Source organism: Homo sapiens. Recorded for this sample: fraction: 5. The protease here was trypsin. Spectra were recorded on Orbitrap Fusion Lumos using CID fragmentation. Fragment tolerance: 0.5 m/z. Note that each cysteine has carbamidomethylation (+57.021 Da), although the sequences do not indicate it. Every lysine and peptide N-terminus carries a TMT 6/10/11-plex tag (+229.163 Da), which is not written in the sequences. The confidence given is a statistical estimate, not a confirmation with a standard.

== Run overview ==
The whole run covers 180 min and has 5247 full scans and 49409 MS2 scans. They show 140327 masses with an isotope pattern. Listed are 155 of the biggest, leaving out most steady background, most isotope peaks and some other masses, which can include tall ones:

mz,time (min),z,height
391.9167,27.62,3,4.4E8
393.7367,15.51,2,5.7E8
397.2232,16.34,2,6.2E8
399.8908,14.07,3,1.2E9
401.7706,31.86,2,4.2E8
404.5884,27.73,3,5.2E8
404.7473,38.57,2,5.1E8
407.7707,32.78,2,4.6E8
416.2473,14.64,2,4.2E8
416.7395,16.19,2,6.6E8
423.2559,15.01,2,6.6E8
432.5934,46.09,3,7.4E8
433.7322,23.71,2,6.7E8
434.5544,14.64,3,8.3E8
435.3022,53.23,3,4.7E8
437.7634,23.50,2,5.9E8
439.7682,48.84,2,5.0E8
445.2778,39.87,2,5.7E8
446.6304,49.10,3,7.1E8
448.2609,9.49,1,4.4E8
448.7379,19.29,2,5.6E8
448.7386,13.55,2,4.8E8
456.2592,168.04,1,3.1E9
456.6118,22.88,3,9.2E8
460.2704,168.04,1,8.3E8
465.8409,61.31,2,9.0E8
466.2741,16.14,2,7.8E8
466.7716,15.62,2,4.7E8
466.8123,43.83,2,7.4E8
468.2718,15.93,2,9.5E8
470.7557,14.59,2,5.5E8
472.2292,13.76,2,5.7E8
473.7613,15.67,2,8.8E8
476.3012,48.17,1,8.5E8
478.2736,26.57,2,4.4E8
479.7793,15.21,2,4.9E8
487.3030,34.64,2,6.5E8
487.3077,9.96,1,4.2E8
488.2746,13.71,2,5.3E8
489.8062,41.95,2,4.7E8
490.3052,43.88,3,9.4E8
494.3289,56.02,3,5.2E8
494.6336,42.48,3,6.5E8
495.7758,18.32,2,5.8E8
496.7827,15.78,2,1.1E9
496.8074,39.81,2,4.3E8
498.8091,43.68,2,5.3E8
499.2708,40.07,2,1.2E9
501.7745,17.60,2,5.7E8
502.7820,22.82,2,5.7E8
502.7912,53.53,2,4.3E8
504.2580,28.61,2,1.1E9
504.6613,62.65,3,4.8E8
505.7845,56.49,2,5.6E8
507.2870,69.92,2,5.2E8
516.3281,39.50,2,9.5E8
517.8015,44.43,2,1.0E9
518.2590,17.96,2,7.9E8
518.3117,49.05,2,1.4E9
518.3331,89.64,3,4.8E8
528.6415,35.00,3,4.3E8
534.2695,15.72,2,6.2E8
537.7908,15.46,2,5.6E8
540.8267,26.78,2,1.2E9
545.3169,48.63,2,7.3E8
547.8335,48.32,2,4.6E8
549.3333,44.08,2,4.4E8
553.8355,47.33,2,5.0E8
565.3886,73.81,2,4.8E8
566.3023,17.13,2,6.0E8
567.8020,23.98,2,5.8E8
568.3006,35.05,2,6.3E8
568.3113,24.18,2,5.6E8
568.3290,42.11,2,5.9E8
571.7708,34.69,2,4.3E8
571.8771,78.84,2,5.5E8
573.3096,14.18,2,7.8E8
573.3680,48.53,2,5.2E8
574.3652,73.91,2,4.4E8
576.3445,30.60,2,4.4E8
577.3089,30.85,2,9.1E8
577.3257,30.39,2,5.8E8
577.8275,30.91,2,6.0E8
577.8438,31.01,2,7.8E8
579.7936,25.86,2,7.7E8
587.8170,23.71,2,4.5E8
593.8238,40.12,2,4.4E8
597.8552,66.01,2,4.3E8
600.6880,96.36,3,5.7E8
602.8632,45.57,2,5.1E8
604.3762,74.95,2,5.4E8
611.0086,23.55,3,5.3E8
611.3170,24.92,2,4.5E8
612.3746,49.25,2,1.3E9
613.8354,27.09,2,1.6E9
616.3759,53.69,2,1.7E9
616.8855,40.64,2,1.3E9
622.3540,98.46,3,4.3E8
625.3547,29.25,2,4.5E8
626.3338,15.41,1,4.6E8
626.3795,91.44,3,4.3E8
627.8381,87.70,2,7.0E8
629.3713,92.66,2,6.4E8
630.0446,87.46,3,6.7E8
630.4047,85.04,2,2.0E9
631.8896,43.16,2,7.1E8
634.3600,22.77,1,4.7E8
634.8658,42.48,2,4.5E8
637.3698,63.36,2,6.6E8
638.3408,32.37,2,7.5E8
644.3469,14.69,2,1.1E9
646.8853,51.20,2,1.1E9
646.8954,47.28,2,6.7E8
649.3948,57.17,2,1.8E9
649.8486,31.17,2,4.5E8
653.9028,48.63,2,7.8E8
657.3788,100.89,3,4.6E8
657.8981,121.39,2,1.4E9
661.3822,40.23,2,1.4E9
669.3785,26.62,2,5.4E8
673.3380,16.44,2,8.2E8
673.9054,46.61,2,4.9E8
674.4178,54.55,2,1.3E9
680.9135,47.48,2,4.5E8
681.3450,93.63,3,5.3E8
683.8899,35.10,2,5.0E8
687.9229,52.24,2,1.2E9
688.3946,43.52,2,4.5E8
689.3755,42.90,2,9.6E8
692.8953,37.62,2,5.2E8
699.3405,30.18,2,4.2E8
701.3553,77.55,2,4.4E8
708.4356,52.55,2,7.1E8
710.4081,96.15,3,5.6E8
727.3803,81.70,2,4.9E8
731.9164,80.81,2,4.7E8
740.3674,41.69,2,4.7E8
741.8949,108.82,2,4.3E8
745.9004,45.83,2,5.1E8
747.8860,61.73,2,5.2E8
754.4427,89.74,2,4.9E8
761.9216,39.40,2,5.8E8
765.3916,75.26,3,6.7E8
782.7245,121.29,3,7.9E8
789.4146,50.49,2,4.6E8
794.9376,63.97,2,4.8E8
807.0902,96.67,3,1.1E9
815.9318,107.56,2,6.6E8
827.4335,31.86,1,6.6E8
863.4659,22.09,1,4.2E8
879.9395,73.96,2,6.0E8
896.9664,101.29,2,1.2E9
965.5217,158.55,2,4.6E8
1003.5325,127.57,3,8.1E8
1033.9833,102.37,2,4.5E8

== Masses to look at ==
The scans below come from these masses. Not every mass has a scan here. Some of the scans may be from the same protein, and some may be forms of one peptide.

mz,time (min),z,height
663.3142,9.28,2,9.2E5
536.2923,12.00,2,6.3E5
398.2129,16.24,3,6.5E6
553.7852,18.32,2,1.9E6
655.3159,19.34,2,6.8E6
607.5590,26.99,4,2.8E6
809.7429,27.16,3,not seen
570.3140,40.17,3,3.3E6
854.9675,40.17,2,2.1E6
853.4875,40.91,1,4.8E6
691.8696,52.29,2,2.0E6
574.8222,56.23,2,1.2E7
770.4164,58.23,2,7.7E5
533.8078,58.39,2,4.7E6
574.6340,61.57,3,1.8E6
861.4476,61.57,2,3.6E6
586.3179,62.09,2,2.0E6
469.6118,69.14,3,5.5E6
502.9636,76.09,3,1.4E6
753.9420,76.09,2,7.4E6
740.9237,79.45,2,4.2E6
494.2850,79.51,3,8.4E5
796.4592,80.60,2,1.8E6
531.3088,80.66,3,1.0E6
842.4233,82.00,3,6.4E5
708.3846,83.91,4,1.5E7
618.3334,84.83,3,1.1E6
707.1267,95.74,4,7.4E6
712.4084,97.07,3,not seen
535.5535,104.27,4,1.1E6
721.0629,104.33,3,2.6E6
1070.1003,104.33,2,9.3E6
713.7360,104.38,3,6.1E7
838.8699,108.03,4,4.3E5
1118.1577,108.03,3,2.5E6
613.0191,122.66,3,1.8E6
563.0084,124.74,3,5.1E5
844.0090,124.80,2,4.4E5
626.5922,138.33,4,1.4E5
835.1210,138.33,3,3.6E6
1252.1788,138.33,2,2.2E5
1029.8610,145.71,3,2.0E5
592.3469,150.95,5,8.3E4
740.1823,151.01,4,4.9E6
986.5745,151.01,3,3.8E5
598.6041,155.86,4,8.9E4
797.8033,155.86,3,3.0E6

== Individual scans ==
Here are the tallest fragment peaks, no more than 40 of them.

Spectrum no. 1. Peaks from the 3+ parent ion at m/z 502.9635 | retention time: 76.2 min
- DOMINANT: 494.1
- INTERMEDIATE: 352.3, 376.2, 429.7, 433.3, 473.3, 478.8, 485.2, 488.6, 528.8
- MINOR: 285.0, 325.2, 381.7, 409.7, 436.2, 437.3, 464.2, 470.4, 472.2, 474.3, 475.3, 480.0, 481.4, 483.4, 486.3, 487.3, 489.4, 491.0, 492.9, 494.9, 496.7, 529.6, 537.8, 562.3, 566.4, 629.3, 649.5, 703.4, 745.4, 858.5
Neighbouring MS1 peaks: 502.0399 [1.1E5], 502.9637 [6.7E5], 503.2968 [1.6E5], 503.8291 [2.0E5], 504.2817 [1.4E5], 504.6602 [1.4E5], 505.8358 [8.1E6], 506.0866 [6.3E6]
Assignments: 433.3 [y2], 376.2 [y1], 528.8 [b8-H2O²⁺], 429.7 [b6²⁺], 858.5 [b6], 745.4 [b5], 464.2 [b7-H2O²⁺], 325.2 [y4²⁺], 566.4 [b9²⁺], 537.8 [b8²⁺], 649.5 [y4], 562.3 [y3], 381.7 [y5²⁺]
Best candidate: LDSSIISEGK
Match probability: 99%
Source protein: Cell division cycle protein 27 homolog (CDC27, P30260)

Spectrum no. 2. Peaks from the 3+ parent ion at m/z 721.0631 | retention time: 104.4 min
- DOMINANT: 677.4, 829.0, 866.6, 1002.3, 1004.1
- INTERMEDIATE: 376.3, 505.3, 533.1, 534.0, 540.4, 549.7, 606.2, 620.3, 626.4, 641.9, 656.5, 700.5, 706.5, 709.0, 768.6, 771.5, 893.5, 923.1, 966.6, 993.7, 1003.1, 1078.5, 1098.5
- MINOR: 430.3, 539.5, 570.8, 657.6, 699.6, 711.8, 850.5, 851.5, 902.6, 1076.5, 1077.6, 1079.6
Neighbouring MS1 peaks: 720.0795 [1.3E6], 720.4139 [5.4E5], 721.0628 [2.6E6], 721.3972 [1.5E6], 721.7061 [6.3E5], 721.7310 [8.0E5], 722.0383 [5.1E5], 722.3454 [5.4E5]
Assignments: 829.0 [b13²⁺], 866.6 [y13²⁺], 768.6 [y11²⁺], 505.3 [y2], 626.4 [b4], 1098.5 [y7], 771.5 [b12²⁺], 549.7 [y7²⁺], 893.5 [b14²⁺], 376.3 [y1], 620.3 [y3], 923.1 [y14²⁺], 430.3 [b2], 850.5 [y5]
Best candidate: SLPVPQLVPETEDEK with a sodium ion in place of a proton (+21.982 Da); the site is not settled
Match probability: 90%
Source protein: Isoform 7 of Cytosolic acyl coenzyme A thioester hydrolase (ACOT7, O00154-7) (or a close relative)

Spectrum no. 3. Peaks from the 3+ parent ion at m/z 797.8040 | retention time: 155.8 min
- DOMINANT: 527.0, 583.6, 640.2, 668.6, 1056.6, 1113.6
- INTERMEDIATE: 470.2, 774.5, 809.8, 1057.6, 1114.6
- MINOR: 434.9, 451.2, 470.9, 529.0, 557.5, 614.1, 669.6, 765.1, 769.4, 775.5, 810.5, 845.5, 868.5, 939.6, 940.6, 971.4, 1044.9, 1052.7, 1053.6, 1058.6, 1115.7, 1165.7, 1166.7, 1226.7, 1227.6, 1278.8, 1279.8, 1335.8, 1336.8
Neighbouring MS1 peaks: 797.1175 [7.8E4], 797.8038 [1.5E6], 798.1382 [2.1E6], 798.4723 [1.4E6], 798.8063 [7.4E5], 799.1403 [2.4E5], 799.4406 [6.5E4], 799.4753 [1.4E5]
Assignments: 583.6 [b11²⁺], 640.2 [b12²⁺], 527.0 [b10²⁺], 668.6 [b13²⁺], 1056.6 [y9], 1113.6 [y10], 1057.6 [y9 isotope], 1114.6 [y10 isotope], 470.2 [b9²⁺], 809.8 [b16²⁺], 774.5 [y6], 529.0 [y9²⁺], 971.4 [b19²⁺], 1052.7 [b10], 451.2 [y3], 939.6 [b9], 434.9 [b8²⁺], 1278.8 [b12], 775.5 [y6 isotope], 614.1 [y11²⁺], 1226.7 [y11], 1279.8 [b12 isotope], 1227.6 [y11 isotope], 1165.7 [b11], 1166.7 [b11 isotope], 1053.6 [b10 isotope], 765.1 [b15-H2O²⁺], 1335.8 [b13], 557.5 [y10²⁺], 1044.9 [b20²⁺], 769.4 [b7], 845.5 [y7], 1336.8 [b13 isotope], 868.5 [b8], 940.6 [b9 isotope]
Best candidate: PTGGVGAVALLIGPNAPLIFER
Match probability: 90%
Source protein: Hydroxymethylglutaryl-CoA synthase, cytoplasmic (HMGCS1, Q01581)

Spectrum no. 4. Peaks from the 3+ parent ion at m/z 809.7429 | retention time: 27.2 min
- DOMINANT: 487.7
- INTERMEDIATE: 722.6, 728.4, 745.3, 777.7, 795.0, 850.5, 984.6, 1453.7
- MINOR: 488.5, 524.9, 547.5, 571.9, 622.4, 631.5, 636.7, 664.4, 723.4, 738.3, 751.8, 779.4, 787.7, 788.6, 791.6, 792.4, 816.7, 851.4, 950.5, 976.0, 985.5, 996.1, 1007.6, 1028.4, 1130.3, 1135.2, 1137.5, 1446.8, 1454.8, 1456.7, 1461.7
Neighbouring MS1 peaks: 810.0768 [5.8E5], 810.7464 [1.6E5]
Assignments: 487.7 [b5²⁺], 1453.7 [y14], 850.5 [b13²⁺], 777.7 [b12-H2O²⁺], 984.6 [y9], 728.4 [y6], 722.6 [b10²⁺], 1454.8 [y14 isotope], 571.9 [b7²⁺], 1028.4 [b16²⁺], 985.5 [y9 isotope], 631.5 [y5]
Best candidate: QGSKDPAEGDGAQPEETPR
Match probability: 90%
Source protein: Neutral alpha-glucosidase AB (GANAB, Q14697)

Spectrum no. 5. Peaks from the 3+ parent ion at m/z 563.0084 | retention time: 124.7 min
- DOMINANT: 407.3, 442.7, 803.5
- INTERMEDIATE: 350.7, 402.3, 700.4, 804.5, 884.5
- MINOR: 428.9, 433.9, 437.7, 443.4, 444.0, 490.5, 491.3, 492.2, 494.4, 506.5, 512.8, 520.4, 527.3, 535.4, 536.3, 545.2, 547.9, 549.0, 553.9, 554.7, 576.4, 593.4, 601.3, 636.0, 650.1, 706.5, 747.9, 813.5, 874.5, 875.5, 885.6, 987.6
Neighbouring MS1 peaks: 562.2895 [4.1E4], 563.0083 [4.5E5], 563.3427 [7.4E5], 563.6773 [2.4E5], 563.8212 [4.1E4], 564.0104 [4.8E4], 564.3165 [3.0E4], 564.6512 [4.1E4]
Assignments: 442.7 [b8²⁺], 803.5 [y7], 407.3 [b7²⁺], 402.3 [y7²⁺], 700.4 [b6], 884.5 [b8], 804.5 [y7 isotope], 350.7 [b6²⁺], 874.5 [y8], 547.9 [b10²⁺], 593.4 [y5], 437.7 [y8²⁺], 601.3 [b5], 536.3 [y4], 494.4 [y9²⁺], 491.3 [b9²⁺], 813.5 [b7], 987.6 [y9], 747.9 [b14-H2O²⁺], 875.5 [y8 isotope], 706.5 [y6], 885.6 [b8 isotope]
Best candidate: AASAAVLAPLGFTLR
Match probability: 99%
Source protein: Dehydrodolichyl diphosphate synthase complex subunit NUS1 (NUS1, Q96E22)

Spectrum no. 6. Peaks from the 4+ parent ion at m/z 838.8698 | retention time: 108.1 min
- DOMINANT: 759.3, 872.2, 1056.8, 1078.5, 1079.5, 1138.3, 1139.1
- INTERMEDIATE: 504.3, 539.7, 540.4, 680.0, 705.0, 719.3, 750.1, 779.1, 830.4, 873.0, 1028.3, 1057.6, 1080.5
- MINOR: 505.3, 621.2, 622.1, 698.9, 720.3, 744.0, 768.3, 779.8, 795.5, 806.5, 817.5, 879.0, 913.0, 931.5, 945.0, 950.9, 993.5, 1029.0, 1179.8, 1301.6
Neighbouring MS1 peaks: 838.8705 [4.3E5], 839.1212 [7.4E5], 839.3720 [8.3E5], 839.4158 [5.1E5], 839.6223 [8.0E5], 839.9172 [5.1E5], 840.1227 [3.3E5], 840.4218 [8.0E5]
Assignments: 1138.3 [b18²⁺], 872.2 [b12²⁺], 1056.8 [b17²⁺], 1078.5 [y9], 1079.5 [y9 isotope], 779.1 [b11²⁺], 539.7 [y9²⁺], 719.3 [y6], 1028.3 [b16²⁺], 504.3 [y4], 720.3 [y6 isotope], 698.9 [b10²⁺]
Best candidate: TRDGSDYEGWCWPGSAGYPDFTNPTMR
Match probability: 90%
Source protein: Neutral alpha-glucosidase AB (GANAB, Q14697)

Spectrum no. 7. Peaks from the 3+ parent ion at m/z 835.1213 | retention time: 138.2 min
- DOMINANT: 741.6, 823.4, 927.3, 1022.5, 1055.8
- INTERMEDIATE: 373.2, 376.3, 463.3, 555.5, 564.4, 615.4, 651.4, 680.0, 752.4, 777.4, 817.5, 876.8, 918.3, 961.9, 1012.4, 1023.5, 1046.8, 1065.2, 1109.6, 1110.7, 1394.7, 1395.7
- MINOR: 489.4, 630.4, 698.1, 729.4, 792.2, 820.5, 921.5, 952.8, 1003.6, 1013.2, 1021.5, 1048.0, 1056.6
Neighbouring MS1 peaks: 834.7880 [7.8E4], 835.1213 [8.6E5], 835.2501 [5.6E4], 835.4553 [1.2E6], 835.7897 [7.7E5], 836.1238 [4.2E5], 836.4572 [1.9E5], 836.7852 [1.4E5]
Assignments: 1022.5 [b8], 1055.8 [b18-H2O²⁺], 741.6 [y11²⁺], 927.3 [b15²⁺], 876.8 [b14²⁺], 463.3 [y2], 1109.6 [y8], 376.3 [y1], 1394.7 [b11], 1023.5 [b8 isotope], 1395.7 [b11 isotope], 752.4 [y5], 651.4 [y4], 564.4 [y3], 1110.7 [y8 isotope], 555.5 [y8²⁺], 777.4 [b5], 921.5 [b7], 792.2 [y12²⁺], 698.1 [b11²⁺], 630.4 [b4], 1021.5 [b17²⁺]
Best candidate: SVDVFGSTPFQPFLTSTSK
Match probability: 99%
Source protein: BMP-2-inducible protein kinase (BMP2K, Q9NSY1)

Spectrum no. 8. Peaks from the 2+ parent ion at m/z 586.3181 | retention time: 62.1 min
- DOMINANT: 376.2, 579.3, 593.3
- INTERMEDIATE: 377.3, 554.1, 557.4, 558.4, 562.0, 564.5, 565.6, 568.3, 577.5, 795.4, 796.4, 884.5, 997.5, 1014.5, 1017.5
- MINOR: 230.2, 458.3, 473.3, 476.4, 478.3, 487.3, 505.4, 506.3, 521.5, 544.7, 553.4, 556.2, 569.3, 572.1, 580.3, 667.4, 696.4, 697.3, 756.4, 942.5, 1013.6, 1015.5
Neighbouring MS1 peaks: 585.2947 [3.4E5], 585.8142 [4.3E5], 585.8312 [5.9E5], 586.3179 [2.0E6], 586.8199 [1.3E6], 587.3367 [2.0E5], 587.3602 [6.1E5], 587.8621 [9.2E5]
Assignments: 593.3 [b3], 579.3 [y4], 577.5 [precursor-H2O²⁺], 884.5 [b5], 997.5 [b6], 377.3 [b1], 795.4 [y6], 580.3 [y4 isotope], 756.4 [b4], 478.3 [b2]
Best candidate: FTDYQLR
Match probability: 99%
Source protein: Zinc finger homeobox protein 3 (ZFHX3, Q15911) (or a close relative)

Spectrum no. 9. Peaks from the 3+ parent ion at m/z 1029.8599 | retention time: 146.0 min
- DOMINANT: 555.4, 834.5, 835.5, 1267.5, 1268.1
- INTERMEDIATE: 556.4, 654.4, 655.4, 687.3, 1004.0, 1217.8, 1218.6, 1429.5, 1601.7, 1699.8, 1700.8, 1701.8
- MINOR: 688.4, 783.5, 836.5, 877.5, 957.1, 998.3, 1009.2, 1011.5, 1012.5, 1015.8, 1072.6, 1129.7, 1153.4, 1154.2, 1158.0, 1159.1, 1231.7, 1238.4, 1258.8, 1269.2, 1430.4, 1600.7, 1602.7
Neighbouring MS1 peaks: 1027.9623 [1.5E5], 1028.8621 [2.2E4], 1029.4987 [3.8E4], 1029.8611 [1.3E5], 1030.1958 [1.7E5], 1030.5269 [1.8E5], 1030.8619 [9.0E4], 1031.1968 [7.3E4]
Assignments: 834.5 [b5], 555.4 [y5], 1267.5 [b21²⁺], 835.5 [b5 isotope], 556.4 [y5 isotope], 654.4 [y6], 1217.8 [b20²⁺], 687.3 [b4], 1129.7 [b8], 783.5 [y7], 1153.4 [b19²⁺]
Best candidate: ESQIFPPTTGGAELMCQDLEVPLLGR
Match probability: 90%
Source protein: Cytosolic Fe-S cluster assembly factor NUBP1 (NUBP1, P53384)

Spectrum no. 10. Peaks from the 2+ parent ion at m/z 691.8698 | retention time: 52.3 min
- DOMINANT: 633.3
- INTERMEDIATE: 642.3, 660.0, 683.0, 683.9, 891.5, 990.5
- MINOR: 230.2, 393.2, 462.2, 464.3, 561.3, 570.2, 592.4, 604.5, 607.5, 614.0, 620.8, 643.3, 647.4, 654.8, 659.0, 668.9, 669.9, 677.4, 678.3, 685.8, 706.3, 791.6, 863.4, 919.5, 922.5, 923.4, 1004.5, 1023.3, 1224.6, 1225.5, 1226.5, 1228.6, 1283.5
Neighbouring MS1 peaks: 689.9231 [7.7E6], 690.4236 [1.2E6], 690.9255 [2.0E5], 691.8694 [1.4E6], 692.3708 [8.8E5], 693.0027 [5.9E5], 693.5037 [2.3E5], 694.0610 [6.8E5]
Assignments: 683.0 [precursor-H2O²⁺], 990.5 [y9], 891.5 [b6], 1004.5 [b7], 677.4 [y6], 919.5 [y8], 464.3 [b2], 791.6 [y7], 393.2 [b1], 706.3 [b4], 592.4 [b3]
Best candidate: YAQNGQLFGR
Match probability: 99%
Source protein: Probable helicase with zinc finger domain (HELZ, P42694)

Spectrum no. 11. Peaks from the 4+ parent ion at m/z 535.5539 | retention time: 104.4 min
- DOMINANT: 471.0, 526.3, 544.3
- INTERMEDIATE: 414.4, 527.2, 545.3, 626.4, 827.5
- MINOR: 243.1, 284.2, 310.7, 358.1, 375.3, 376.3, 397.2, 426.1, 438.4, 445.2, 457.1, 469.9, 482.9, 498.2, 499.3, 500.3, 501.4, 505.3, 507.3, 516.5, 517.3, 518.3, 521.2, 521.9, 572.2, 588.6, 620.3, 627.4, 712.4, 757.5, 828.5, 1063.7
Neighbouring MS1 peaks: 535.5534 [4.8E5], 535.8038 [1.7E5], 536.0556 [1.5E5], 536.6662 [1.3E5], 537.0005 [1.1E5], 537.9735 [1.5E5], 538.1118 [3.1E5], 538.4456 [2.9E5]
Relative to scan 2, the neutral mass is about 21.98 Da lighter. Recurring here: scan 2's b4, y1, y2 and y3. Shifted by that mass, divided by the ion's charge: scan 2's y11²⁺ to 757.5.
Assignments: 626.4 [b4], 499.3 [a3], 505.3 [y2], 376.3 [y1], 482.9 [b7²⁺], 588.6 [y8²⁺], 310.7 [y3²⁺], 620.3 [y3], 1063.7 [b8], 757.5 [y11²⁺], 627.4 [b4 isotope], 375.3 [y4²⁺]
Best candidate: SLPVPQLVPETEDEK
Match probability: 99%
Source protein: Isoform 7 of Cytosolic acyl coenzyme A thioester hydrolase (ACOT7, O00154-7) (or a close relative)

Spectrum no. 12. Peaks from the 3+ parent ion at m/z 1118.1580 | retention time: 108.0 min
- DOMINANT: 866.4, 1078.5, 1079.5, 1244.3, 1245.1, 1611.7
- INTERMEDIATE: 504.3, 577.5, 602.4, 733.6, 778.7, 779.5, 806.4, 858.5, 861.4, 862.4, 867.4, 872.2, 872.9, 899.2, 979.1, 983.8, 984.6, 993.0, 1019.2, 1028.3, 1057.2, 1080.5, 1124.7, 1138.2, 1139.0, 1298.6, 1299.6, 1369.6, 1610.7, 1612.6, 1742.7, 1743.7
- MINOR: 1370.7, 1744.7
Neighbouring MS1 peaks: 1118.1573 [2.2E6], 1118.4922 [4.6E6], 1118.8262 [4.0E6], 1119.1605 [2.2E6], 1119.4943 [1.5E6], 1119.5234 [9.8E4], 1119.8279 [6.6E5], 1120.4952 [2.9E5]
The same neutral mass as scan 6, at another charge and at about the same time. Recurring here: scan 6's b11²⁺, b12²⁺, b16²⁺, b18²⁺, y4 and y9.
Assignments: 1078.5 [y9], 1244.3 [b20²⁺], 1079.5 [y9 isotope], 866.4 [y7], 872.2 [b12²⁺], 1138.2 [b18²⁺], 1610.7 [y15], 867.4 [y7 isotope], 1028.3 [b16²⁺], 861.4 [b6], 1298.6 [y11], 577.5 [b8²⁺], 778.7 [b11²⁺], 899.2 [y16²⁺], 983.8 [b15-H2O²⁺ or b15-NH3²⁺], 1369.6 [y12], 504.3 [y4], 979.1 [y17²⁺], 1019.2 [b16-H2O²⁺], 602.4 [b3], 862.4 [b6 isotope], 1742.7 [b12], 1370.7 [y12 isotope]
Best candidate: TRDGSDYEGWCWPGSAGYPDFTNPTMR
Match probability: 90%
Source protein: Neutral alpha-glucosidase AB (GANAB, Q14697)

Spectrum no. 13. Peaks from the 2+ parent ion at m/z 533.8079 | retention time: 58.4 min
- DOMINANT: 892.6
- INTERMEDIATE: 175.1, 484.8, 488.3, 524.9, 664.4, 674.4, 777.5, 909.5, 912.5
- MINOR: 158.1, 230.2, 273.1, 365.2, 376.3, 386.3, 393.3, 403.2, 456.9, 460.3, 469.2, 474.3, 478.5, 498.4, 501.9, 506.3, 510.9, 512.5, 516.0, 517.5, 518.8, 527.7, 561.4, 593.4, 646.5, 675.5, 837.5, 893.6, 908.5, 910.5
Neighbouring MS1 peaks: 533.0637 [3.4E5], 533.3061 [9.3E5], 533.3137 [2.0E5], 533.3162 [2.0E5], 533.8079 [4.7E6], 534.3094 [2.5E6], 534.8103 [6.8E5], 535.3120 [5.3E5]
Assignments: 892.6 [b6], 524.9 [precursor-H2O²⁺], 175.1 [y1], 777.5 [b5], 664.4 [b4], 488.3 [b2-H2O], 674.4 [y6], 393.3 [b1], 561.4 [y5], 506.3 [b2], 593.4 [b3], 893.6 [b6 isotope], 646.5 [b4-H2O], 474.3 [y4], 273.1 [y2-NH3], 365.2 [a1], 158.1 [y1-NH3], 386.3 [y3-NH3], 478.5 [a2], 403.2 [y3], 675.5 [y6 isotope]
Best candidate: YLSALDR
Match probability: 99%
Source protein: Hydroxymethylglutaryl-CoA synthase, cytoplasmic (HMGCS1, Q01581)

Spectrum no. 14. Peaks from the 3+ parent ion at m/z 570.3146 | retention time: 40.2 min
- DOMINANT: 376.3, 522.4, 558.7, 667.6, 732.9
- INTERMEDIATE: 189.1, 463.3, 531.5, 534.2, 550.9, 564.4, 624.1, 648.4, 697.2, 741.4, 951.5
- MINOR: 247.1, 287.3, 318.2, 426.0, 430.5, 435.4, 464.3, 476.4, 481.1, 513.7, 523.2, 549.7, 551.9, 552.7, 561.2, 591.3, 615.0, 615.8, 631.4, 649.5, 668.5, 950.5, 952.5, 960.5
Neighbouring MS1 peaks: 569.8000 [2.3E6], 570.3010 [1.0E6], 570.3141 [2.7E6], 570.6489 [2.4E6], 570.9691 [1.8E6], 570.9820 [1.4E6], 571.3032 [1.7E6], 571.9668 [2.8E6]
Assignments: 667.6 [b11²⁺], 522.4 [b8-H2O²⁺], 376.3 [y1], 550.9 [b9-H2O²⁺], 564.4 [precursor-H2O³⁺], 463.3 [y2], 697.2 [y11²⁺], 648.4 [y4], 624.1 [b10²⁺], 531.5 [b8²⁺], 615.0 [b10-H2O²⁺], 960.5 [b7], 591.3 [y3], 481.1 [b7²⁺], 649.5 [y4 isotope], 464.3 [y2 isotope], 430.5 [b6²⁺], 426.0 [y6²⁺]
Best candidate: SLPATCTTGQSK
Match probability: 99%
Source protein: Oxysterol-binding protein-related protein 6 (OSBPL6, Q9BZF3)

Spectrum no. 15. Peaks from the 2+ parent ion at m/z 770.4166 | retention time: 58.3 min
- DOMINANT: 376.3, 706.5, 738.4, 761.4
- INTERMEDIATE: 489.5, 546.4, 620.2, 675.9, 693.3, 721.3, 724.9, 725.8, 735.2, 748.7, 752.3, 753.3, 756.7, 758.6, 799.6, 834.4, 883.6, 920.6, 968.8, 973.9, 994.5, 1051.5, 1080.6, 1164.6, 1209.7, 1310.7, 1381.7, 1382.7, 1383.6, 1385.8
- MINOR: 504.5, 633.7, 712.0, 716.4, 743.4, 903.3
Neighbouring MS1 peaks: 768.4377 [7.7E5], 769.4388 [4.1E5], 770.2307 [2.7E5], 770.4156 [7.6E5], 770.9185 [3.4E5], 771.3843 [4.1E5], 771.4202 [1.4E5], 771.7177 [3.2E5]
Assignments: 761.4 [precursor-H2O²⁺], 376.3 [y1], 706.5 [y4], 920.6 [y6], 1051.5 [b7], 546.4 [y3], 994.5 [b6], 1164.6 [b8], 721.3 [b4], 834.4 [b5], 1080.6 [y7], 1209.7 [y8], 489.5 [y2]
Best candidate: TECTLCGIK
Match probability: 99%
Source protein: Zinc finger homeobox protein 3 (ZFHX3, Q15911)

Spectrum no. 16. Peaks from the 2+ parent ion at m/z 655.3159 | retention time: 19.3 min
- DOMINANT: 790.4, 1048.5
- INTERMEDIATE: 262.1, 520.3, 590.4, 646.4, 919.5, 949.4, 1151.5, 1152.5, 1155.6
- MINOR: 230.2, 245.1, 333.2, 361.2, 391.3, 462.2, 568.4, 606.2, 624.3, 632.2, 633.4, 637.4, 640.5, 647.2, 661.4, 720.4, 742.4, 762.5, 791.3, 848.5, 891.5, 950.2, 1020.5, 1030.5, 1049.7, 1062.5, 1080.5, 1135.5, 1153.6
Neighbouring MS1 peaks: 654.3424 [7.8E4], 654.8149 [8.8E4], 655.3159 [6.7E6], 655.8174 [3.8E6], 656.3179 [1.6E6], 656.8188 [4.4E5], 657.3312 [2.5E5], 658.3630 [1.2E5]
Assignments: 1048.5 [b7], 790.4 [b5], 919.5 [b6], 262.1 [y2], 646.4 [precursor-H2O²⁺], 949.4 [y8], 520.3 [y4], 590.4 [b3], 391.3 [y3], 633.4 [a4], 661.4 [b4], 1020.5 [a7], 361.2 [b1], 1135.5 [b8], 720.4 [y6], 848.5 [y7], 462.2 [b2], 333.2 [a1], 791.3 [b5 isotope], 632.2 [y5-NH3], 1030.5 [b7-H2O], 245.1 [y2-NH3], 891.5 [a6]
Best candidate: MTQAEEESR
Match probability: 99%
Source protein: RNA polymerase II elongation factor ELL2 (ELL2, O00472)

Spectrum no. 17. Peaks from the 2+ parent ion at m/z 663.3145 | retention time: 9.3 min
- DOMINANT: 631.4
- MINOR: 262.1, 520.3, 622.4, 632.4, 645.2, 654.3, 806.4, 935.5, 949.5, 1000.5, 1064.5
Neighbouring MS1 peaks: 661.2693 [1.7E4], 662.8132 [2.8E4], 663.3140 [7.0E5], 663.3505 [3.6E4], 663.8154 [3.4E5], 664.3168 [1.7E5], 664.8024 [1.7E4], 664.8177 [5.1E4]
Against scan 16, the neutral mass is about 16.00 Da heavier. Recurring here: scan 16's y2, y4 and y8. Moved by the same mass: scan 16's b5 to 806.4, b6 to 935.5, b7 to 1064.5.
Assignments: 631.4 [y5-H2O], 1064.5 [b7], 262.1 [y2], 520.3 [y4], 806.4 [b5], 935.5 [b6], 949.5 [y8]
Best candidate: M(ox)TQAEEESR
Match probability: 99%
Source protein: RNA polymerase II elongation factor ELL2 (ELL2, O00472)

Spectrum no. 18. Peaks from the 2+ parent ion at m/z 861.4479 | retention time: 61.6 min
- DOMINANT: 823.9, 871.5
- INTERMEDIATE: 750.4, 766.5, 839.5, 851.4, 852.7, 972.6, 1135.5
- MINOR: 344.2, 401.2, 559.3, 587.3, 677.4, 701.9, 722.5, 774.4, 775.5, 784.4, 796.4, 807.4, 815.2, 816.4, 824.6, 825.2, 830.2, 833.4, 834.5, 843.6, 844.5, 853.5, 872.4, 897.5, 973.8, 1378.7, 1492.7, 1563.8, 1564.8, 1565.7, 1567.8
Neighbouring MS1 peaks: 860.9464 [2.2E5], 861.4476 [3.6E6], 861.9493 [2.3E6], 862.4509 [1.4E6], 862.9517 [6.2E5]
Assignments: 823.9 [b10²⁺], 871.5 [y6], 851.4 [b5], 750.4 [b4], 766.5 [b9²⁺], 852.7 [precursor-H2O²⁺], 1135.5 [y8], 972.6 [y7], 774.4 [y5], 587.3 [b3], 559.3 [a3], 833.4 [b5-H2O], 722.5 [a4], 701.9 [b8²⁺], 872.4 [y6 isotope], 1378.7 [y10], 344.2 [b1], 401.2 [b2], 775.5 [y5 isotope], 677.4 [y4]
Best candidate: NGWYTPPKEDG
Match probability: 99%
Source protein: Ubiquitin-conjugating enzyme E2 Q2 (UBE2Q2, Q8WVN8) (or a close relative)

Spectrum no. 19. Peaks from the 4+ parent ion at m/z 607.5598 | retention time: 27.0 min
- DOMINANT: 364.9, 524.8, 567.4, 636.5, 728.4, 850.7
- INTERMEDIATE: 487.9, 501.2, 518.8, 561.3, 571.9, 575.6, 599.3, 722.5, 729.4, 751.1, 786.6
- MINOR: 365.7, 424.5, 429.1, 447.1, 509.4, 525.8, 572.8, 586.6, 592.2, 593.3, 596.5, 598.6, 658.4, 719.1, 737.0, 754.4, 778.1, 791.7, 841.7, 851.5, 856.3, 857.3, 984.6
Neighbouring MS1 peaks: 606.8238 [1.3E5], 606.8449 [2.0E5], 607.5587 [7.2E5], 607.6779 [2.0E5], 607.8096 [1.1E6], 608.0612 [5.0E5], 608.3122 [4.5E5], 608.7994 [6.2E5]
Same neutral mass as scan 4, in a different charge state and at about the same time. Recurring here: that scan's b5²⁺, b7²⁺, b10²⁺, b13²⁺, y6 and y9.
Assignments: 728.4 [y6], 850.7 [b13²⁺], 364.9 [y6²⁺], 636.5 [b8²⁺], 729.4 [y6 isotope], 751.1 [b11²⁺], 571.9 [b7²⁺], 786.6 [b12²⁺], 487.9 [b5²⁺], 722.5 [b10²⁺], 841.7 [b13-H2O²⁺ or b4-H2O], 856.3 [y7], 984.6 [y9], 857.3 [y7 isotope]
Best candidate: QGSKDPAEGDGAQPEETPR
Match probability: 90%
Source protein: Neutral alpha-glucosidase AB (GANAB, Q14697)

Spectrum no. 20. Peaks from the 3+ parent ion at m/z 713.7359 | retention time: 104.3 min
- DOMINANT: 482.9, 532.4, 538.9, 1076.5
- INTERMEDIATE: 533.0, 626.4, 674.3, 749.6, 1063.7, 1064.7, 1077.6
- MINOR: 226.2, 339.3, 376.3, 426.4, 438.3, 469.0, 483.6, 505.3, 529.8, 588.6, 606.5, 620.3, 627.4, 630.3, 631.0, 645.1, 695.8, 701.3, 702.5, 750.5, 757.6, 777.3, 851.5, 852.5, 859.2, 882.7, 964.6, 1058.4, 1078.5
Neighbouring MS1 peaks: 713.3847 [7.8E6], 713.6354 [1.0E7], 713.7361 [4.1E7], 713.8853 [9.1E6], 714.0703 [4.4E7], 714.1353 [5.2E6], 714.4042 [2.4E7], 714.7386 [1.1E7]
Same neutral mass as scan 11, at another charge and at about the same time. Recurring here: scan 11's b4, b7²⁺, b8, y1, y2, y3, y8²⁺ and y11²⁺.
Assignments: 538.9 [y7²⁺], 1076.5 [y7], 532.4 [b8²⁺], 482.9 [b7²⁺], 1077.6 [y7 isotope], 1063.7 [b8], 626.4 [b4], 1064.7 [b8 isotope], 851.5 [b6], 426.4 [b6²⁺], 588.6 [y8²⁺], 757.6 [y11²⁺], 627.4 [b4 isotope], 376.3 [y1], 529.8 [y7-H2O²⁺], 620.3 [y3], 505.3 [y2], 852.5 [b6 isotope], 964.6 [b7], 695.8 [b11²⁺], 645.1 [y9²⁺]
Best candidate: SLPVPQLVPETEDEK
Match probability: 99%
Source protein: Isoform 7 of Cytosolic acyl coenzyme A thioester hydrolase (ACOT7, O00154-7) (or a close relative)

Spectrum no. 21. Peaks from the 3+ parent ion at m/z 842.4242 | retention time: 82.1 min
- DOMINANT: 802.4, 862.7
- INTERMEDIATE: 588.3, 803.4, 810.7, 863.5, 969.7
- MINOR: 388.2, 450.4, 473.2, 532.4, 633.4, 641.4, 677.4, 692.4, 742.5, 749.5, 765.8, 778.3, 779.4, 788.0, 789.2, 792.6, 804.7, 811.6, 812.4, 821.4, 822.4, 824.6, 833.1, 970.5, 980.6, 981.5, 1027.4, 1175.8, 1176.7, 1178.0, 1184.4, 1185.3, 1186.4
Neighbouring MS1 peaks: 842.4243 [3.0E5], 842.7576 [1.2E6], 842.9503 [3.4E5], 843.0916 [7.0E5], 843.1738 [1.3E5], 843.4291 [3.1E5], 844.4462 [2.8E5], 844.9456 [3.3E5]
Assignments: 862.7 [y13²⁺], 802.4 [b5], 969.7 [y15²⁺], 803.4 [b5 isotope], 588.3 [b3], 473.2 [b2], 677.4 [y9²⁺], 532.4 [y2]
Best candidate: NEDVDPMAASAEYELEKR
Match probability: 90%
Source protein: Neurabin-2 (PPP1R9B, Q96SB3)

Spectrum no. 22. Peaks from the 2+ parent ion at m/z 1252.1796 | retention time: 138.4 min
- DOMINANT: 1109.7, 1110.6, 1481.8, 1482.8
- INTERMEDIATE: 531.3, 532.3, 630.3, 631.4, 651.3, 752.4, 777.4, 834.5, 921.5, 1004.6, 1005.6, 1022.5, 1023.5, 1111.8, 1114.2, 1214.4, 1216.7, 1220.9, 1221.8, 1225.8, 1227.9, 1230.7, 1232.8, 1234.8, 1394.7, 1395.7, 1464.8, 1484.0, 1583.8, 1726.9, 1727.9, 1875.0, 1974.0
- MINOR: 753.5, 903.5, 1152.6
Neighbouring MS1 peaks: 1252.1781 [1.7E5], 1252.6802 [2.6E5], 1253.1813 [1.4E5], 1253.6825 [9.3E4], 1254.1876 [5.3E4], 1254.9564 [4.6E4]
Same neutral mass as scan 7, at another charge and at about the same time. Shared peaks include scan 7's b4, b5, b7, b8, b11, y4, y5 and y8.
Assignments: 1109.7 [y8], 1482.8 [y11 isotope], 1481.8 [y11], 1110.6 [y8 isotope], 531.3 [b3], 1394.7 [b11], 1004.6 [b8-H2O], 834.5 [b6], 1022.5 [b8], 777.4 [b5], 630.3 [b4], 921.5 [b7], 1023.5 [b8 isotope], 1726.9 [y14], 752.4 [y5], 651.3 [y4], 1464.8 [y11-NH3], 532.3 [b3 isotope], 903.5 [b7-H2O]
Best candidate: SVDVFGSTPFQPFLTSTSK
Match probability: 99%
Source protein: BMP-2-inducible protein kinase (BMP2K, Q9NSY1)

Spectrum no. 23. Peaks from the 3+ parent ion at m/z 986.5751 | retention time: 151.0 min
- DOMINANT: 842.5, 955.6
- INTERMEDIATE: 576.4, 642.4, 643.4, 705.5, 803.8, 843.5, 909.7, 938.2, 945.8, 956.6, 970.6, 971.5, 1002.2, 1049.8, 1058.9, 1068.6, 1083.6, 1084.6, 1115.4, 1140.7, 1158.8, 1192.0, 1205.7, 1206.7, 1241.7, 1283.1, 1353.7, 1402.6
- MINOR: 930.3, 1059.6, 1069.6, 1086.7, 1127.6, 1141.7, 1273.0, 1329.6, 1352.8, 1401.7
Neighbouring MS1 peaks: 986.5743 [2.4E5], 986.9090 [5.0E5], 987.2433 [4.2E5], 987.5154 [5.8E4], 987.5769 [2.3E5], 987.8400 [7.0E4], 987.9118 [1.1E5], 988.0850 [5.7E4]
Assignments: 842.5 [y5 or b6], 955.6 [y6], 1158.8 [y19²⁺], 938.2 [y15²⁺], 1058.9 [b18²⁺ or y17²⁺], 945.8 [b16²⁺], 803.8 [y12²⁺], 970.6 [b7], 1002.2 [b17²⁺], 1192.0 [b20²⁺], 642.4 [b4], 1083.6 [b8], 1241.7 [b21²⁺], 1140.7 [b9], 705.5 [y4], 909.7 [y14²⁺], 1115.4 [y18²⁺], 576.4 [y3], 956.6 [y6 isotope], 1084.6 [b8 isotope], 1049.8 [b18-H2O²⁺ or y17-H2O²⁺], 971.5 [b7 isotope], 1205.7 [y8], 1068.6 [y7], 1127.6 [b19²⁺], 1141.7 [b9 isotope], 1273.0 [y21²⁺], 1069.6 [y7 isotope], 1352.8 [b11], 1329.6 [y22²⁺]
Best candidate: ALLDSLQLGPDSLTVHLIHEVTK
Match probability: 99%
Source protein: Neutral alpha-glucosidase AB (GANAB, Q14697)

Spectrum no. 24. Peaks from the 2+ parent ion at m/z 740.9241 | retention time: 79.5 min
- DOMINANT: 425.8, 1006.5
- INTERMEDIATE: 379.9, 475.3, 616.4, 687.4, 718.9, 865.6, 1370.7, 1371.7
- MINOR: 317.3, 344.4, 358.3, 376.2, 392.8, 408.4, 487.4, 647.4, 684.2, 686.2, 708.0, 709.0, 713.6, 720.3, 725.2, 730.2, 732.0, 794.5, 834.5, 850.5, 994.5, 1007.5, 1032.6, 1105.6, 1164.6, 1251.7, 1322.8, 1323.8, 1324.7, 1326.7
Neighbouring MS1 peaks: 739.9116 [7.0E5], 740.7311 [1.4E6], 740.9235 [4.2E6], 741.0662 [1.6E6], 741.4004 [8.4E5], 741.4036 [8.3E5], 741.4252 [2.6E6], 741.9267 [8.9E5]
Assignments: 1006.5 [b8], 475.3 [y2], 616.4 [b4], 687.4 [b5], 865.6 [y6], 732.0 [precursor-H2O²⁺], 834.5 [b6], 794.5 [y5], 647.4 [y4], 1105.6 [b9], 376.2 [y1], 358.3 [y1-H2O], 994.5 [y7], 1007.5 [b8 isotope], 1164.6 [y9], 487.4 [b3], 317.3 [b1]
Best candidate: SGLEAFGDVK
Match probability: 99%
Source protein: Hydroxymethylglutaryl-CoA synthase, cytoplasmic (HMGCS1, Q01581)

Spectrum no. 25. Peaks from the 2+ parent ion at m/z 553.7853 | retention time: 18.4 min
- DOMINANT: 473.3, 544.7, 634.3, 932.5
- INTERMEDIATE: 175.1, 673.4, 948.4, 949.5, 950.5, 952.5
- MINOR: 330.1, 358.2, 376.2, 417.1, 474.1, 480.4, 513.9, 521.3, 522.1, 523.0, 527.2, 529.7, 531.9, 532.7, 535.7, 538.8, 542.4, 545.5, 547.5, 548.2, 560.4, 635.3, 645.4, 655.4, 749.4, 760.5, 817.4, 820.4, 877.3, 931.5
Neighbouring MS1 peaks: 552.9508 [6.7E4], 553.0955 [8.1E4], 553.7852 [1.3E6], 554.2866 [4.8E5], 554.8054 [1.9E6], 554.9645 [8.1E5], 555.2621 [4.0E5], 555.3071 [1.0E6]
Assignments: 634.3 [y6], 473.3 [b3], 932.5 [b8], 544.7 [precursor-H2O²⁺], 673.4 [b5], 175.1 [y1], 760.5 [b6], 645.4 [a5], 635.3 [y6 isotope], 817.4 [b7], 358.2 [b2], 655.4 [b5-H2O], 749.4 [y7], 542.4 [b4-H2O], 560.4 [b4], 820.4 [y8], 417.1 [y4-NH3]
Best candidate: GADSLSGDR
Match probability: 99%
Source protein: Histone deacetylase 2 (HDAC2, Q92769)

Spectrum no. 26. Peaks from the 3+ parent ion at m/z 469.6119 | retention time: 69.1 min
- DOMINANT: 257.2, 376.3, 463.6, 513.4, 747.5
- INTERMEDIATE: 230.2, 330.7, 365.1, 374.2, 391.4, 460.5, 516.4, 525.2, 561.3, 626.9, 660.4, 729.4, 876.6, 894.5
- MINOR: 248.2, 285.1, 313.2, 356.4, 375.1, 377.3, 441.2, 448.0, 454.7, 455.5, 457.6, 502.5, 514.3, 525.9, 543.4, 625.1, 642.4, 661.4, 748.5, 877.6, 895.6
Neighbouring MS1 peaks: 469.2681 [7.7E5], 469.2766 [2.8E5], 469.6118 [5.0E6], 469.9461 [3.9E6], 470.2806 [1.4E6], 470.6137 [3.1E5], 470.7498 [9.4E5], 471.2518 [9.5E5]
Assignments: 376.3 [y1], 257.2 [y2²⁺], 513.4 [y2], 463.6 [precursor-H2O³⁺], 747.5 [y4 or b5], 894.5 [b6], 660.4 [y3 or b4], 374.2 [y4²⁺ or b5²⁺], 729.4 [b5-H2O or y4-H2O], 330.7 [b4²⁺], 876.6 [b6-H2O], 516.4 [b7²⁺], 561.3 [b3], 448.0 [b6²⁺], 377.3 [y1 isotope], 895.6 [b6 isotope], 514.3 [y2 isotope], 877.6 [b6-H2O isotope], 543.4 [b3-H2O]
Best candidate: VMTVSFHK
Match probability: 99%
Source protein: Histone deacetylase 2 (HDAC2, Q92769) (or a close relative)

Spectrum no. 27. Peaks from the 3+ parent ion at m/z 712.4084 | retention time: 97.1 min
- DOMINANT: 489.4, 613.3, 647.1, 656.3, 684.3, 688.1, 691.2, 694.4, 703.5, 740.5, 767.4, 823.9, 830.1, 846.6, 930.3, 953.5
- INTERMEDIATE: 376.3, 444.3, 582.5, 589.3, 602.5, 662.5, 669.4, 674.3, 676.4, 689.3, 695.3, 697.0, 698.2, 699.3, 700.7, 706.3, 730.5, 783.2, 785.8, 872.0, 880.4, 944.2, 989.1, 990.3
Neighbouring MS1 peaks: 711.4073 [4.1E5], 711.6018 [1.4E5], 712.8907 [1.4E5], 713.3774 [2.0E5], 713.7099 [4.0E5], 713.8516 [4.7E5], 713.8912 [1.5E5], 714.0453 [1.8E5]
Assignments: 823.9 [b13²⁺], 703.5 [b11²⁺], 767.4 [b12²⁺], 740.5 [y11²⁺], 647.1 [b10²⁺], 846.6 [y13²⁺], 489.4 [y2], 953.5 [b7], 656.3 [b4], 602.5 [y3], 730.5 [y4], 376.3 [y1], 444.3 [b2], 880.4 [b14²⁺], 697.0 [y10²⁺], 589.3 [b9²⁺]
Best candidate: VDPDSPLHSDLQILK
Match probability: 99%
Source protein: Ubiquitin-conjugating enzyme E2 Q2 (UBE2Q2, Q8WVN8)

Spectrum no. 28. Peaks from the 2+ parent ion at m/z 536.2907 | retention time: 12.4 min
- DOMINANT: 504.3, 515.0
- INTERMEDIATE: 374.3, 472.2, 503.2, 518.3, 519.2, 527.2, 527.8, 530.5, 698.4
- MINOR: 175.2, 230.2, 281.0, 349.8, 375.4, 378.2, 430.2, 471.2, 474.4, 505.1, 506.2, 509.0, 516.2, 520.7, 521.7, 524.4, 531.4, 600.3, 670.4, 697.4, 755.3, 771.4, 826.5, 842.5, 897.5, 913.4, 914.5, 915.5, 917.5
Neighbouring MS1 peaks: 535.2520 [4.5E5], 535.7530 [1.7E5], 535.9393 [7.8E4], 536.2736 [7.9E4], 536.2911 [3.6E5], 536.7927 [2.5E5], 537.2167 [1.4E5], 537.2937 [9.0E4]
Assignments: 698.4 [b5], 503.2 [y5], 472.2 [b3], 374.3 [y4], 527.2 [precursor-H2O²⁺], 897.5 [b8], 826.5 [b7], 771.4 [y8], 600.3 [y6], 670.4 [a5], 755.3 [b6], 175.2 [y1], 697.4 [y7-NH3], 375.4 [y4 isotope]
Best candidate: AGNPEGAAR
Match probability: 99%
Source protein: FK506-binding protein-like (FKBPL, Q9UIM3)

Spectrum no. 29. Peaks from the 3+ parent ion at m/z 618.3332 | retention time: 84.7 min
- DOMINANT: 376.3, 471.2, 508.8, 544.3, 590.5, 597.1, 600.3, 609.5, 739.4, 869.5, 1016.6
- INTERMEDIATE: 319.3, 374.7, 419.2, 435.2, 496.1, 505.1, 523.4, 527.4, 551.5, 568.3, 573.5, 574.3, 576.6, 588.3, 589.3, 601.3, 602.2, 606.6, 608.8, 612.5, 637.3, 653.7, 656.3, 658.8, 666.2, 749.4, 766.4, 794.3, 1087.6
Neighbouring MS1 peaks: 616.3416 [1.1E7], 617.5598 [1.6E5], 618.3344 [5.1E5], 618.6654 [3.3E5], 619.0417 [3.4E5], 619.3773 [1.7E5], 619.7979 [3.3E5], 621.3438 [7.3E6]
Assignments: 739.4 [b12²⁺], 376.3 [y1], 508.8 [b8²⁺], 544.3 [b9²⁺], 869.5 [b7], 1016.6 [b8], 419.2 [y5²⁺], 612.5 [precursor-H2O³⁺], 766.4 [y4], 523.4 [y2], 637.3 [y3], 1087.6 [b9], 435.2 [b7²⁺], 666.2 [b11²⁺], 749.4 [y4-NH3], 319.3 [y3²⁺], 608.8 [b10²⁺]
Best candidate: TGVAPDVFAENM(ox)K
Match probability: 99%
Source protein: Hydroxymethylglutaryl-CoA synthase, cytoplasmic (HMGCS1, Q01581)

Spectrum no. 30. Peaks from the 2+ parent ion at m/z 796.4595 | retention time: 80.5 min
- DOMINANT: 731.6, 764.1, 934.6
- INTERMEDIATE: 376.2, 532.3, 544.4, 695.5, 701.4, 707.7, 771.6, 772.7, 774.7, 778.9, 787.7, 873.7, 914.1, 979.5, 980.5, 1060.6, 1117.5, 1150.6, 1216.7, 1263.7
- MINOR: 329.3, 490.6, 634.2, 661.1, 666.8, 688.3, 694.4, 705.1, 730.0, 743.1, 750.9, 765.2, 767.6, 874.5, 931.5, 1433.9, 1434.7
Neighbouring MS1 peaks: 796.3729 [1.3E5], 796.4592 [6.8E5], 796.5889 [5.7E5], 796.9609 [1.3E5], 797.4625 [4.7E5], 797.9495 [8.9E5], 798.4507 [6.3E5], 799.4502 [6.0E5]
Assignments: 934.6 [y6], 1060.6 [b7], 376.2 [y1], 1263.7 [y9], 1150.6 [y8], 787.7 [precursor-H2O²⁺], 1216.7 [b9], 532.3 [y3], 1117.5 [b8], 931.5 [b6], 329.3 [b1]
Best candidate: VLSECIEGVK
Match probability: 99%
Source protein: Probable helicase with zinc finger domain (HELZ, P42694)

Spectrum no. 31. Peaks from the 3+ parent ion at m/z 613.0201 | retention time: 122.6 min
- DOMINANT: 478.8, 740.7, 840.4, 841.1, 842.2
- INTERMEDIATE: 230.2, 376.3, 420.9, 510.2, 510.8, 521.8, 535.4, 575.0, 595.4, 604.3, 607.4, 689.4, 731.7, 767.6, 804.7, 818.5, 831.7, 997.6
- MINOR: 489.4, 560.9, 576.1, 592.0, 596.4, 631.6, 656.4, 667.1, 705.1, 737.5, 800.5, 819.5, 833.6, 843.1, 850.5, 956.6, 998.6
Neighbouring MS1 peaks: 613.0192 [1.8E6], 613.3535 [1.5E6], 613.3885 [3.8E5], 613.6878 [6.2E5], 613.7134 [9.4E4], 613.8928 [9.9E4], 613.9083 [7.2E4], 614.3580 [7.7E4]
Assignments: 840.4 [y5], 740.7 [y11²⁺], 510.2 [b3-H2O], 420.9 [y5²⁺], 731.7 [b11²⁺], 575.0 [b8²⁺], 376.3 [y1], 997.6 [b7], 607.4 [precursor-H2O³⁺], 689.4 [y4], 998.6 [b7 isotope], 667.1 [b10²⁺], 705.1 [y10²⁺], 631.6 [b9²⁺], 656.4 [b4]
Best candidate: QAVQILDELAEK, carrying a sodium ion in place of a proton (+21.982 Da) at an undetermined site
Match probability: 90%
Source protein: Endophilin-A2 (SH3GL1, Q99961)

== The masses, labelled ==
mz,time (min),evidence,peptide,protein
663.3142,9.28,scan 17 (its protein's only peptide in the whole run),M(ox)TQAEEESR,ELL2 (rests on one peptide)
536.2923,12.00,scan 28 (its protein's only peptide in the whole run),AGNPEGAAR,FKBPL (rests on one peptide)
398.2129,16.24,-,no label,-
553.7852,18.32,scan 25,GADSLSGDR,HDAC2
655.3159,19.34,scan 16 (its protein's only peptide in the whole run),MTQAEEESR,ELL2 (rests on one peptide)
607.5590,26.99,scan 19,QGSKDPAEGDGAQPEETPR,GANAB
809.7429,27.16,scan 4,QGSKDPAEGDGAQPEETPR,GANAB
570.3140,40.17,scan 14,SLPATCTTGQSK,OSBPL6
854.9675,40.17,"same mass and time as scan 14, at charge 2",SLPATCTTGQSK,OSBPL6
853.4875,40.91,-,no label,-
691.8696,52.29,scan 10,YAQNGQLFGR,HELZ
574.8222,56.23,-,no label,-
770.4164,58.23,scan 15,TECTLCGIK,ZFHX3
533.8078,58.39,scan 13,YLSALDR,HMGCS1
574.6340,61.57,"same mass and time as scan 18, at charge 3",NGWYTPPKEDG,UBE2Q2 (or a close relative)
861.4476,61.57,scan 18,NGWYTPPKEDG,UBE2Q2 (or a close relative)
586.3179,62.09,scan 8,FTDYQLR,ZFHX3 (or a close relative)
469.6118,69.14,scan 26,VMTVSFHK,HDAC2 (or a close relative)
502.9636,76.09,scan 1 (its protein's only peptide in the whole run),LDSSIISEGK,CDC27 (rests on one peptide)
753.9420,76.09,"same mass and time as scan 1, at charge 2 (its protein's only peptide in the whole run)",LDSSIISEGK,CDC27 (rests on one peptide)
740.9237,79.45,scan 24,SGLEAFGDVK,HMGCS1
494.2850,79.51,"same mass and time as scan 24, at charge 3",SGLEAFGDVK,HMGCS1
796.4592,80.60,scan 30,VLSECIEGVK,HELZ
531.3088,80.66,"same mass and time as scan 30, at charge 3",VLSECIEGVK,HELZ
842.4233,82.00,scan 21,NEDVDPMAASAEYELEKR,PPP1R9B
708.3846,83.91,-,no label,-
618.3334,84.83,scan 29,TGVAPDVFAENM(ox)K,HMGCS1
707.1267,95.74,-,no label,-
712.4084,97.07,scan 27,VDPDSPLHSDLQILK,UBE2Q2
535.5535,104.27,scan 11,SLPVPQLVPETEDEK,ACOT7 (or a close relative)
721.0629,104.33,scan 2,SLPVPQLVPETEDEK with a sodium ion in place of a proton (+21.982 Da) (unlocalised),ACOT7 (or a close relative)
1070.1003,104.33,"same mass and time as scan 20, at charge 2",SLPVPQLVPETEDEK,ACOT7 (or a close relative)
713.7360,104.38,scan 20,SLPVPQLVPETEDEK,ACOT7 (or a close relative)
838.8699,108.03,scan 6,TRDGSDYEGWCWPGSAGYPDFTNPTMR,GANAB
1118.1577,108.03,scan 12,TRDGSDYEGWCWPGSAGYPDFTNPTMR,GANAB
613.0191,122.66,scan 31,QAVQILDELAEK + a sodium ion in place of a proton (+21.982 Da) (site open),SH3GL1
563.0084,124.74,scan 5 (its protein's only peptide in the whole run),AASAAVLAPLGFTLR,NUS1 (rests on one peptide)
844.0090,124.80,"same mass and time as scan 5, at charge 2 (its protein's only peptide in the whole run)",AASAAVLAPLGFTLR,NUS1 (rests on one peptide)
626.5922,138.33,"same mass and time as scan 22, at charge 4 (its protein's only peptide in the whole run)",SVDVFGSTPFQPFLTSTSK,BMP2K (rests on one peptide)
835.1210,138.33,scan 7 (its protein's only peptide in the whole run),SVDVFGSTPFQPFLTSTSK,BMP2K (rests on one peptide)
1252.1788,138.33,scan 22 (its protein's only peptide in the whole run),SVDVFGSTPFQPFLTSTSK,BMP2K (rests on one peptide)
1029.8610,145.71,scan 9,ESQIFPPTTGGAELMCQDLEVPLLGR,NUBP1
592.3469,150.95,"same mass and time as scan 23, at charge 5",ALLDSLQLGPDSLTVHLIHEVTK,GANAB
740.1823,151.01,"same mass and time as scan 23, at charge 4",ALLDSLQLGPDSLTVHLIHEVTK,GANAB
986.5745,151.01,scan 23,ALLDSLQLGPDSLTVHLIHEVTK,GANAB
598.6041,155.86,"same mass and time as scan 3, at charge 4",PTGGVGAVALLIGPNAPLIFER,HMGCS1
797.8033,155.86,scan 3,PTGGVGAVALLIGPNAPLIFER,HMGCS1

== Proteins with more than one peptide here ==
- Scans 3, 13, 24 and 29: 4 peptides of Hydroxymethylglutaryl-CoA synthase, cytoplasmic (HMGCS1, Q01581). These scans cover residues 170-191, 225-231, 296-305 and 416-428 of its 520 residues.
- Scans 4, 6, 12, 19 and 23: 3 peptides of Neutral alpha-glucosidase AB (GANAB, Q14697). These scans cover residues 62-84, 188-206 and 492-518 of its 944 residues.
- Scans 8 and 15: 2 peptides of Zinc finger homeobox protein 3 (ZFHX3, Q15911). These scans cover residues 2249-2255 and 3024-3032 of its 3703 residues. 1 of the peptides could also come from a close relative.
- Scans 10 and 30: 2 peptides of Probable helicase with zinc finger domain (HELZ, P42694). These scans cover residues 252-261 and 501-510 of its 1942 residues.
- Scans 18 and 27: 2 peptides of Ubiquitin-conjugating enzyme E2 Q2 (UBE2Q2, Q8WVN8). These scans cover residues 246-260 and 365-375 of its 375 residues. 1 of the peptides could also come from a close relative.
- Scans 25 and 26: 2 peptides of Histone deacetylase 2 (HDAC2, Q92769). These scans cover residues 194-201 and 263-271 of its 488 residues. 1 of the peptides could also come from a close relative.